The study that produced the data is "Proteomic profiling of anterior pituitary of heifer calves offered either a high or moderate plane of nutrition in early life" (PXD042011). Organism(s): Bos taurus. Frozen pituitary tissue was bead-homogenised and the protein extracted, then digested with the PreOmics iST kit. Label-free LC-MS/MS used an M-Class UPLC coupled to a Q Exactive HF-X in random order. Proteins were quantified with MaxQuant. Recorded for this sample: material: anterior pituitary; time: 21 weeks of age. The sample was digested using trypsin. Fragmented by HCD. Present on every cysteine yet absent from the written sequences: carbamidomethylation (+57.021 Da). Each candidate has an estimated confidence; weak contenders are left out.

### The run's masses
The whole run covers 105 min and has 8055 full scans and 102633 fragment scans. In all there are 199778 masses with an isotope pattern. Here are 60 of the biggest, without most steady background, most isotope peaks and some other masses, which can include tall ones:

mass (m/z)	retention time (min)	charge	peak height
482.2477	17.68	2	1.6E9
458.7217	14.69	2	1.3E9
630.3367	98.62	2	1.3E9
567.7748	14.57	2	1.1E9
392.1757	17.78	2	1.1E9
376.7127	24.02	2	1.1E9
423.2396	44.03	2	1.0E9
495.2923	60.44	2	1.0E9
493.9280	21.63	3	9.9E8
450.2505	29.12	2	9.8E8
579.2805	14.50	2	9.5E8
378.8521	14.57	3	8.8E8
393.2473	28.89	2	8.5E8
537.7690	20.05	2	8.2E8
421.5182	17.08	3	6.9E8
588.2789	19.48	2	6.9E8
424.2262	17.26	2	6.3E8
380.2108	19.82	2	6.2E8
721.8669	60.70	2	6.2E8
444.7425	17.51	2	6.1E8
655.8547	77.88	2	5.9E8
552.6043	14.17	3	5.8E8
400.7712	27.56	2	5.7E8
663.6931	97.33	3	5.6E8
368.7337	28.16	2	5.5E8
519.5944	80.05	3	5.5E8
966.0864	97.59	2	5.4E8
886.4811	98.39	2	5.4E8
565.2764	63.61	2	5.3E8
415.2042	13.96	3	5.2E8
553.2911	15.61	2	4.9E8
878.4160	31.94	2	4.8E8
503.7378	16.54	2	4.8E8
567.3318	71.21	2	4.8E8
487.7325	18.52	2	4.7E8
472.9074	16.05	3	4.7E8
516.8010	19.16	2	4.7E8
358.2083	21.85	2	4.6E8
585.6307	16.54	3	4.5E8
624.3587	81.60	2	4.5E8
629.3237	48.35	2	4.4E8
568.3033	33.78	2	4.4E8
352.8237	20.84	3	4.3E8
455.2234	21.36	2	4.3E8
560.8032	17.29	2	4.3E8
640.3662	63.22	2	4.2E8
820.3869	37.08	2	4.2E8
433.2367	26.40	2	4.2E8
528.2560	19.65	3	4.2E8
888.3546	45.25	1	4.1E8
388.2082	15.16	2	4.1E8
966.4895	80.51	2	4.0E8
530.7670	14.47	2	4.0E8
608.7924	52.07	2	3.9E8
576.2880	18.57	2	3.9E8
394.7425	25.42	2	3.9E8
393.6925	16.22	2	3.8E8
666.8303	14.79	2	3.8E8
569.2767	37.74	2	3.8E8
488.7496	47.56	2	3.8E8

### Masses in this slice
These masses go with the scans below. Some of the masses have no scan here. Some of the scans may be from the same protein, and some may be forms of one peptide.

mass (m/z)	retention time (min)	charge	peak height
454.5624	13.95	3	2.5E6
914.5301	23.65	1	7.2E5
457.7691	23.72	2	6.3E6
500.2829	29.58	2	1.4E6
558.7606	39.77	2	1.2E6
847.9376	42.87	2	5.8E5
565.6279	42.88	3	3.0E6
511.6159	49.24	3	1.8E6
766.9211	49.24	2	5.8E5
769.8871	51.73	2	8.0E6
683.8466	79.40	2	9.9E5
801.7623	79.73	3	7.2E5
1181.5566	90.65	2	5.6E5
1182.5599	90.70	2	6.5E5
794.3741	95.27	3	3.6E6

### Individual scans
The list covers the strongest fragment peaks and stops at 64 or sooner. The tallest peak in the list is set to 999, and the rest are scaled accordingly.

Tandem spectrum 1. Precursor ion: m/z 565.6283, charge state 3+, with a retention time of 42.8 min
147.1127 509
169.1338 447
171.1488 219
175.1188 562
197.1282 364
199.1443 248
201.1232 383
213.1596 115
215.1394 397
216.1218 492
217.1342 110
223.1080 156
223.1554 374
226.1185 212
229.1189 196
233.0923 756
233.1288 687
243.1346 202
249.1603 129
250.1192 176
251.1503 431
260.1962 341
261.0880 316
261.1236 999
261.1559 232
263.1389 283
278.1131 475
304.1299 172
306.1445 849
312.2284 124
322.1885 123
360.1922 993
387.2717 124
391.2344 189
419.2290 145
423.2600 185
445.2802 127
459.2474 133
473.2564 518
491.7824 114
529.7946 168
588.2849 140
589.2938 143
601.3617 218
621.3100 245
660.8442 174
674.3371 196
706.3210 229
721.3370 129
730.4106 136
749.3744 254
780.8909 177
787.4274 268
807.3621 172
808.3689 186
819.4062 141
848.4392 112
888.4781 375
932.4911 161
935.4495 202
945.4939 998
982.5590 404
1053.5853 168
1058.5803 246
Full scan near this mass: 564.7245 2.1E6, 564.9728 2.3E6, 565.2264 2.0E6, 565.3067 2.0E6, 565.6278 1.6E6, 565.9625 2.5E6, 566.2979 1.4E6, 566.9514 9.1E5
First choice: YNPYVLPVQCTGKR (prob. 0.99)
Source protein: Sodium/potassium-transporting ATPase subunit beta (ATP1B1, G3MWR4)
Fragment annotation:
| m/z | ion |
|---|---|
| 175.12 | y1 |
| 250.12 | a2 |
| 261.09 | b2-NH3 |
| 278.11 | b2 |
| 360.19 | internal PYV |
| 473.26 | y8++ |
| 529.79 | y9++ |
| 621.31 | y5 |
| 749.37 | y6 |
| 848.44 | y7 |
| 945.49 | y8 |
| 1058.58 | y9 |

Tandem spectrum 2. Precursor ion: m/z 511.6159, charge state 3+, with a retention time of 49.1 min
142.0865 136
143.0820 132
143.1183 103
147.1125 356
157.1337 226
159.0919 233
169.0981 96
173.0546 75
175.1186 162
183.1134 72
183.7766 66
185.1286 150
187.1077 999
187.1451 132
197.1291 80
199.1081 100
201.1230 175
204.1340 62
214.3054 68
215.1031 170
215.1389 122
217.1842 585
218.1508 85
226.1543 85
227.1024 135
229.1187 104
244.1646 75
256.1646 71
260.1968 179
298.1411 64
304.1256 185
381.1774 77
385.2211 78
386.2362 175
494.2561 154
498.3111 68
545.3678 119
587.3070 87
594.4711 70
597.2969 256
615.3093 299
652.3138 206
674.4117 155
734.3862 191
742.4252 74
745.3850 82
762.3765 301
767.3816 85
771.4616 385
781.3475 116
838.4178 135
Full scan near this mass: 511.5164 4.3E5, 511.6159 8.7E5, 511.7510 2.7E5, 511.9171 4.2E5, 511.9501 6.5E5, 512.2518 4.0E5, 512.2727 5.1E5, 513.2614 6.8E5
First choice: EVRETFPEATIIK (prob. 0.99)
Source protein: NADH dehydrogenase [ubiquinone] 1 alpha subcomplex subunit 9, mitochondrial (NDUFA9, P34943)
Fragment annotation:
| m/z | ion |
|---|---|
| 147.11 | y1 |
| 187.15 | y3++ |
| 201.12 | a2 |
| 229.12 | b2 |
| 260.20 | y2 |
| 298.14 | internal PEA |
| 385.22 | b3 |
| 386.24 | y7++ |
| 545.37 | y5 |
| 597.30 | b5-H2O |
| 615.31 | b5 |
| 674.41 | y6 |
| 734.39 | a6 |
| 762.38 | b6 |
| 771.46 | y7 |

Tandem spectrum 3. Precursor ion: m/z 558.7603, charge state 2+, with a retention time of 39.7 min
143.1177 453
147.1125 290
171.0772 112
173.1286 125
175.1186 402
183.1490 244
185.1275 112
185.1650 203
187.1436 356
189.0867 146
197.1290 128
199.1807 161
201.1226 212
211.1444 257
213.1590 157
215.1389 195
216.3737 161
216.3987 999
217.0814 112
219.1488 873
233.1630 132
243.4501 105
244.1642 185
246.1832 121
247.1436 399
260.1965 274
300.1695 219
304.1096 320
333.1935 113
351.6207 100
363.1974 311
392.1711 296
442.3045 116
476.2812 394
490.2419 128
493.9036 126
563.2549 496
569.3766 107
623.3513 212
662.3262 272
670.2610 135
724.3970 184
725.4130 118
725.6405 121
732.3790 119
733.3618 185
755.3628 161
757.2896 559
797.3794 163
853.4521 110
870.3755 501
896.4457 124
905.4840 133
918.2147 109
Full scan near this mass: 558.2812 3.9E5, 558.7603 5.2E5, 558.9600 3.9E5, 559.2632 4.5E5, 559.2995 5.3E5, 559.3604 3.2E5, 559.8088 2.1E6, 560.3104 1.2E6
First choice: VFLSYDCGR (prob. 0.99)
Source protein: ULBP3 protein (ULBP3, A6QQ87)
Fragment annotation:
| m/z | ion |
|---|---|
| 175.12 | y1 |
| 219.15 | a2 |
| 247.14 | b2 |
| 392.17 | y3 |
| 670.26 | y5 |
| 757.29 | y6 |
| 870.38 | y7 |

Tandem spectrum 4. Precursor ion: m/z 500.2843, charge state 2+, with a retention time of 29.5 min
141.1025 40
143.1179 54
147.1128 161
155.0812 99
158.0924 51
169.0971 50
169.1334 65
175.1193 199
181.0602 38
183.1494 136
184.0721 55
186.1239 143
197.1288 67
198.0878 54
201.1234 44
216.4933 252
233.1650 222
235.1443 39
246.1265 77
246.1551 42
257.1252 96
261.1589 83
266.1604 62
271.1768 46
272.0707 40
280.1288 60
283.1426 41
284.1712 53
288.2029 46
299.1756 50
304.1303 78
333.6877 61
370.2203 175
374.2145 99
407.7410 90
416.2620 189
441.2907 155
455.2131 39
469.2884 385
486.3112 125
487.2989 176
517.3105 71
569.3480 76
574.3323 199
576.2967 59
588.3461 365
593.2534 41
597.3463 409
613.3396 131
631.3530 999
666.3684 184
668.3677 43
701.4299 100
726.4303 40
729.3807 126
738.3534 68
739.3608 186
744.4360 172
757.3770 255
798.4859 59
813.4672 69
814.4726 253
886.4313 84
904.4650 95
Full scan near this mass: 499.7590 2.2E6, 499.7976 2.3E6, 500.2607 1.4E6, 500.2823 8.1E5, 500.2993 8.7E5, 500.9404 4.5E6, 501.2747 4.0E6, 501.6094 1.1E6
First choice: GSGPLTLQAR (prob. 0.90)
Source protein: ULBP3 protein (ULBP3, A6QQ87)
Fragment annotation:
| m/z | ion |
|---|---|
| 158.09 | y1-NH3 |
| 175.12 | y1 |
| 184.07 | b3-H2O |
| 246.16 | y2 |
| 374.21 | y3 |
| 487.30 | y4 |
| 588.35 | y5 |
| 701.43 | y6 |
| 798.49 | y7 |
Likely interfering peptide: RVGGVQCLGGTGALR/3 at m/z 500.94, with y2 288.20, b4 370.22, y4 416.26, b5 469.29, y5 517.31, y6 574.33, b6 597.35, y7 631.35, y8 744.44, b7 757.38, y9 904.47

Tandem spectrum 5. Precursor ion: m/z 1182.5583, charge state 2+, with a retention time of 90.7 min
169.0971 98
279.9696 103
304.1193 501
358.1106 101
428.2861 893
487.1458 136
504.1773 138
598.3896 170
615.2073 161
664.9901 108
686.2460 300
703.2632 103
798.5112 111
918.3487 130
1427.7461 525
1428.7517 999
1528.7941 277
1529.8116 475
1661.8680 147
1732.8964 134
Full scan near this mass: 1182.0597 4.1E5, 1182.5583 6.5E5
First choice: QDMEQAMTPSEMANSLGLPALK picked at isotope +2 (prob. 0.90)
Source protein: ADP-ribosylation factor-like protein 1 (ARL1, Q2YDM1)
Fragment annotation:
| m/z | ion |
|---|---|
| 169.10 | internal PA |
| 358.11 | b3-NH3 |
| 428.29 | y4 |
| 487.15 | b4-NH3 |
| 504.18 | b4 |
| 598.39 | y6 |
| 615.21 | b5-NH3 |
| 686.25 | b6-NH3 |
| 703.26 | b6 |
| 798.51 | y8 |
| 1427.75 | y14 |
| 1428.75 | y14 isotope |
| 1528.79 | y15 |

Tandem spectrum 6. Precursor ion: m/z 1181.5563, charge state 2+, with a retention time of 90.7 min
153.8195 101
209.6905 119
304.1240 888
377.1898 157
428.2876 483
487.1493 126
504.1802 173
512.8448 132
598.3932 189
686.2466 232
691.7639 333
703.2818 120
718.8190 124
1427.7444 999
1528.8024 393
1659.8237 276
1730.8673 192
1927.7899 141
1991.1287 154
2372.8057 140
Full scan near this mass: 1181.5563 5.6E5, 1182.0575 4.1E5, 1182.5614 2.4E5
First choice: QDMEQAMTPSEMANSLGLPALK (prob. 0.90)
Source protein: ADP-ribosylation factor-like protein 1 (ARL1, Q2YDM1)
Fragment annotation:
| m/z | ion |
|---|---|
| 428.29 | y4 |
| 487.15 | b4-NH3 |
| 504.18 | b4 |
| 598.39 | y6 |
| 686.25 | b6-NH3 |
| 703.28 | b6 |
| 1427.74 | y14 |
| 1528.80 | y15 |
| 1659.82 | y16 |
| 1730.87 | y17 |

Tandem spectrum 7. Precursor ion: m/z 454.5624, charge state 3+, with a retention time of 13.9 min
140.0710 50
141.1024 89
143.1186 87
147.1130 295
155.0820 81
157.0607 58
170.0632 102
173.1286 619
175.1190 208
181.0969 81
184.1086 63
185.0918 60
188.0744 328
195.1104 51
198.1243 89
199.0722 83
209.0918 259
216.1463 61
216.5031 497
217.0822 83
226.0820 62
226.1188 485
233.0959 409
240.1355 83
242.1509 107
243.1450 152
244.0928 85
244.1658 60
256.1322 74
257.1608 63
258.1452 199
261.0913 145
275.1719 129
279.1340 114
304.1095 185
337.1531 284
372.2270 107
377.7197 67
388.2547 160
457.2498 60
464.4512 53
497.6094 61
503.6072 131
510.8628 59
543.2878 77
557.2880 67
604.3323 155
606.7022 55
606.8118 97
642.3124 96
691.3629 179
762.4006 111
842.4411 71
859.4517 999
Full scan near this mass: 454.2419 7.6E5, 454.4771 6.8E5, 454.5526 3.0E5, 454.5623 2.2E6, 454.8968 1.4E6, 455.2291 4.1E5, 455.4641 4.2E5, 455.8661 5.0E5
First choice: MENKPASSELQK (prob. 0.99)
Source protein: Peptidyl-glycine alpha-amidating monooxygenase (PAM, P10731)
Fragment annotation:
| m/z | ion |
|---|---|
| 147.11 | y1 |
| 233.10 | a2 |
| 257.16 | y2-H2O |
| 258.15 | y2-NH3 |
| 261.09 | b2 |
| 275.17 | y2 |
| 388.25 | y3 |
| 604.33 | y5 |
| 606.81 | y11-H2O++ |
| 691.36 | y6 |
| 762.40 | y7 |
| 859.45 | y8 |

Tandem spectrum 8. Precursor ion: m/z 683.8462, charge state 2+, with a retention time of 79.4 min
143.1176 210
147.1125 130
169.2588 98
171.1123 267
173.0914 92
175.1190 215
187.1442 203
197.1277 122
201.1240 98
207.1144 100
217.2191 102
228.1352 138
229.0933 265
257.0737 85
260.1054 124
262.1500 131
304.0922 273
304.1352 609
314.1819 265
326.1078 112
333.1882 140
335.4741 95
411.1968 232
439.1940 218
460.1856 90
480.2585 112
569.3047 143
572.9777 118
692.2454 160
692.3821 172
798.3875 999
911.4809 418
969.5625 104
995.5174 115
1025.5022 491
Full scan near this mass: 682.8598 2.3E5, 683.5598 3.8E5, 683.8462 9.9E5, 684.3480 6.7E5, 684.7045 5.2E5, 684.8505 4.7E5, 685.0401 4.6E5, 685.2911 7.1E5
First choice: GGGGLNLGNFFASR (prob. 0.99)
Source protein: Peptidyl-glycine alpha-amidating monooxygenase (PAM, P10731)
Fragment annotation:
| m/z | ion |
|---|---|
| 143.12 | internal GL-CO |
| 171.11 | internal GL |
| 175.12 | y1 |
| 228.14 | internal LN |
| 229.09 | b4 |
| 262.15 | y2 |
| 333.19 | y3 |
| 439.19 | b6-NH3 |
| 480.26 | y4 |
| 569.30 | b7 |
| 798.39 | y7 |
| 911.48 | y8 |
| 1025.50 | y9 |

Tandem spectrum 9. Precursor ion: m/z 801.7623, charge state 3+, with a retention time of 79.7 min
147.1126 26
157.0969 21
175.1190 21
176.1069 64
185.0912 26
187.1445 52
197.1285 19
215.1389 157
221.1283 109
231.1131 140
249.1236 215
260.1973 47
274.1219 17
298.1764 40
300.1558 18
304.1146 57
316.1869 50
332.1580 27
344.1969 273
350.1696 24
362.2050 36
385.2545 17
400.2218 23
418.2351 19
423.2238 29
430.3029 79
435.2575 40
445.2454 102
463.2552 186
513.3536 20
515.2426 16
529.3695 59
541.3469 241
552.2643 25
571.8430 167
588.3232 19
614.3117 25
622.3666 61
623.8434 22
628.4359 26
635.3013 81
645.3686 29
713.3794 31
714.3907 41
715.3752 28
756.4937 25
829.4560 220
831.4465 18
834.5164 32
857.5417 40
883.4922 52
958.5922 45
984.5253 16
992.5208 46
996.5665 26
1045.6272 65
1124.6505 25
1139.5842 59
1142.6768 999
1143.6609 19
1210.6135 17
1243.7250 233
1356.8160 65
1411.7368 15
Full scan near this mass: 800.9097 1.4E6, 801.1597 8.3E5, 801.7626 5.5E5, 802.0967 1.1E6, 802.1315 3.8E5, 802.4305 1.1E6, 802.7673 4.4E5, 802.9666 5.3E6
First choice: RSALIPPVEETAFYPSPYPIR (prob. 0.90)
Source protein: Presenilin-associated rhomboid-like protein, mitochondrial (PARL, Q2KHV4)
Fragment annotation:
| m/z | ion |
|---|---|
| 175.12 | y1 |
| 385.25 | y3 |
| 541.35 | b5 |
| 588.32 | b11-H2O++ |
| 623.84 | b12-H2O++ |
| 645.37 | y5 |
| 714.39 | y6-H2O |
| 715.38 | y6-NH3 |
| 829.46 | y7 |
| 834.52 | b8 |
| 992.52 | y8 |
| 1139.58 | y9 |
| 1210.61 | y10 |
| 1411.74 | b13 |

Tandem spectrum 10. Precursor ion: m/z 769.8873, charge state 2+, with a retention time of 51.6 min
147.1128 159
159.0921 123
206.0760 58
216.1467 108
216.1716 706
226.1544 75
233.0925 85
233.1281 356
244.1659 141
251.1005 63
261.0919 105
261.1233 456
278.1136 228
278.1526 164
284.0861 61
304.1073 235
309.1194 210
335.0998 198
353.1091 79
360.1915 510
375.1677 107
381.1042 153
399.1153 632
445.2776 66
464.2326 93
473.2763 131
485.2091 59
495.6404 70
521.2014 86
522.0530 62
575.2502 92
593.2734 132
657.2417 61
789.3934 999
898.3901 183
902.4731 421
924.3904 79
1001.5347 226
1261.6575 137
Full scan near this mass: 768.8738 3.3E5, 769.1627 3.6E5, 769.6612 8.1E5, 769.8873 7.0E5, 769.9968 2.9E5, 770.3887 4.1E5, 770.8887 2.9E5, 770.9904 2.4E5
Relative to scan 1, this peptide measures about 156.10 Da lighter. Recurring here: scan 1's b2. Moved by the same mass: scan 1's y6 to 593.27 (y5 here), y8 to 789.39 (y7 here), y9 to 902.47 (y8 here).
First choice: YNPYVLPVQCTGK (prob. 0.99)
Source protein: Sodium/potassium-transporting ATPase subunit beta (ATP1B1, G3MWR4)
Fragment annotation:
| m/z | ion |
|---|---|
| 147.11 | y1 |
| 261.09 | b2-NH3 |
| 278.11 | b2 |
| 360.19 | internal PYV |
| 375.17 | b3 |
| 473.28 | internal PYVL |
| 521.20 | b4-NH3 |
| 575.25 | y5-H2O |
| 593.27 | y5 |
| 789.39 | y7 |
| 902.47 | y8 |
| 1001.53 | y9 |
| 1261.66 | y11 |

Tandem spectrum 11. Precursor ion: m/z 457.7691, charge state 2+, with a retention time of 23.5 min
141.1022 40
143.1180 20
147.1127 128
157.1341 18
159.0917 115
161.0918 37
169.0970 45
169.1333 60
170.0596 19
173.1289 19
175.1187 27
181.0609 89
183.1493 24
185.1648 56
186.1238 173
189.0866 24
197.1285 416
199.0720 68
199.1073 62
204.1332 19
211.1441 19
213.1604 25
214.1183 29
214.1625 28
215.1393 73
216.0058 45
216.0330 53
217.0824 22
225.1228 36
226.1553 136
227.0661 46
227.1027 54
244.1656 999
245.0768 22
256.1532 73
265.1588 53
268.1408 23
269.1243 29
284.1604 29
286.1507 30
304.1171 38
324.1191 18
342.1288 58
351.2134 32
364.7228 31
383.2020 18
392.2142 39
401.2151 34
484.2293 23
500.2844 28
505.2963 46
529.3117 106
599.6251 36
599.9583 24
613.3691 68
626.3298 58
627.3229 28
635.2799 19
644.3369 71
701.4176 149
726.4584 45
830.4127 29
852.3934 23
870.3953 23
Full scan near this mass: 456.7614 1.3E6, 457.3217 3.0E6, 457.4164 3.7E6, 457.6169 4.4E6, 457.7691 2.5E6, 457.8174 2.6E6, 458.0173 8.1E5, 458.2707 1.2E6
First choice: TSLLQQPK (prob. 0.98)
Source protein: Peptidyl-glycine alpha-amidating monooxygenase (PAM, P10731)
Fragment annotation:
| m/z | ion |
|---|---|
| 147.11 | y1 |
| 161.09 | a2 |
| 189.09 | b2 |
| 226.16 | y2-H2O |
| 244.17 | y2 |
| 284.16 | b3-H2O |
| 500.28 | y4 |
| 613.37 | y5 |
| 726.46 | y6 |

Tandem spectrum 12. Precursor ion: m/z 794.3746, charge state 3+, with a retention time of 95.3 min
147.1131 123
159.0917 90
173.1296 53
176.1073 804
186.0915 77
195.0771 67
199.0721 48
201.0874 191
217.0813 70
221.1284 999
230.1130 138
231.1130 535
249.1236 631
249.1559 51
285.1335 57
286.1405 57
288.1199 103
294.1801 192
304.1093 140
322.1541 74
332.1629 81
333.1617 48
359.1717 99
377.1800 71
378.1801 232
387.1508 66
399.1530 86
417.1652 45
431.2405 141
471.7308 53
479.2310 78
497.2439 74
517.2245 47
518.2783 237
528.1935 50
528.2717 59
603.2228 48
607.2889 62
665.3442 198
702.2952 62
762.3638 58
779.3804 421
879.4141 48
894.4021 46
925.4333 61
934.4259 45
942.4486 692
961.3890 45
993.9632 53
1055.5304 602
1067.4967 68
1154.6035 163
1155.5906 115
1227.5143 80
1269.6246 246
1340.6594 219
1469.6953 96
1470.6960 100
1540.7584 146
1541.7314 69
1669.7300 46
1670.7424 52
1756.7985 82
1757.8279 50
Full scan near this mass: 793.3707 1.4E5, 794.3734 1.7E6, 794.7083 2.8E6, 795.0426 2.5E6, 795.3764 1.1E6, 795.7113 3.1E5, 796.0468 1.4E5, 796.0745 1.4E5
First choice: FTFTQSEAEADVLYNFSHFK (prob. 0.99)
Source protein: Tubulin tyrosine ligase like 12 (TTLL12, Q08E58)
Fragment annotation:
| m/z | ion |
|---|---|
| 147.11 | y1 |
| 199.07 | internal SE-H2O |
| 201.09 | internal EA |
| 217.08 | internal SE |
| 221.13 | a2 |
| 230.11 | internal TQ |
| 231.11 | b2-H2O |
| 249.12 | b2 |
| 285.13 | internal HF |
| 286.14 | internal ADV |
| 288.12 | internal SEA |
| 294.18 | y2 |
| 359.17 | internal FTQ-H2O |
| 377.18 | internal FTQ |
| 378.18 | b3-H2O |
| 387.15 | internal AEAD |
| 417.17 | internal SEAE |
| 431.24 | y3 |
| 471.73 | y7++ |
| 479.23 | b4-H2O |
| 497.24 | b4 |
| 518.28 | y4 |
| 528.27 | y8++ |
| 607.29 | b5-H2O |
| 665.34 | y5 |
| 762.36 | y6-NH3 |
| 779.38 | y6 |
| 894.40 | b8-H2O |
| 925.43 | y7-NH3 |
| 934.43 | y16-NH3++ |
| 942.45 | y7 |
| 1055.53 | y8 |
| 1154.60 | y9 |
| 1227.51 | b11 |
| 1269.62 | y10 |
| 1340.66 | y11 |
| 1469.70 | y12 |
| 1470.70 | y12 isotope |
| 1540.76 | y13 |
| 1756.80 | y15 |

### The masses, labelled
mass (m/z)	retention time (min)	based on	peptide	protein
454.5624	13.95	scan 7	MENKPASSELQK	PAM
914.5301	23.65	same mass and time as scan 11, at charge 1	TSLLQQPK	PAM
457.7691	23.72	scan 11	TSLLQQPK	PAM
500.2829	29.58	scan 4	GSGPLTLQAR	ULBP3
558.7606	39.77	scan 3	VFLSYDCGR	ULBP3
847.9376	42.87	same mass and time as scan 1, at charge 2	YNPYVLPVQCTGKR	ATP1B1
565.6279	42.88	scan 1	YNPYVLPVQCTGKR	ATP1B1
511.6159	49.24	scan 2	EVRETFPEATIIK	NDUFA9
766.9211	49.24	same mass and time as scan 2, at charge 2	EVRETFPEATIIK	NDUFA9
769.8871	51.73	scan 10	YNPYVLPVQCTGK	ATP1B1
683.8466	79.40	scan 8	GGGGLNLGNFFASR	PAM
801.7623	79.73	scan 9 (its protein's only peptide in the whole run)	RSALIPPVEETAFYPSPYPIR	PARL (rests on one peptide)
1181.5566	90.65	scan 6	QDMEQAMTPSEMANSLGLPALK	ARL1
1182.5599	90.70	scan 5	QDMEQAMTPSEMANSLGLPALK picked at isotope +2	ARL1
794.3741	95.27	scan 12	FTFTQSEAEADVLYNFSHFK	TTLL12

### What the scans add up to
- Scans 1 and 10: 2 peptides of Sodium/potassium-transporting ATPase subunit beta (ATP1B1, G3MWR4). These scans cover residues 204-217 of its 303 residues.
- Scans 3 and 4: 2 peptides of ULBP3 protein (ULBP3, A6QQ87). These scans cover residues 56-64 and 114-123 of its 299 residues.
- Scans 7, 8 and 11: 3 peptides of Peptidyl-glycine alpha-amidating monooxygenase (PAM, P10731). These scans cover residues 371-378, 838-849 and 917-930 of its 972 residues.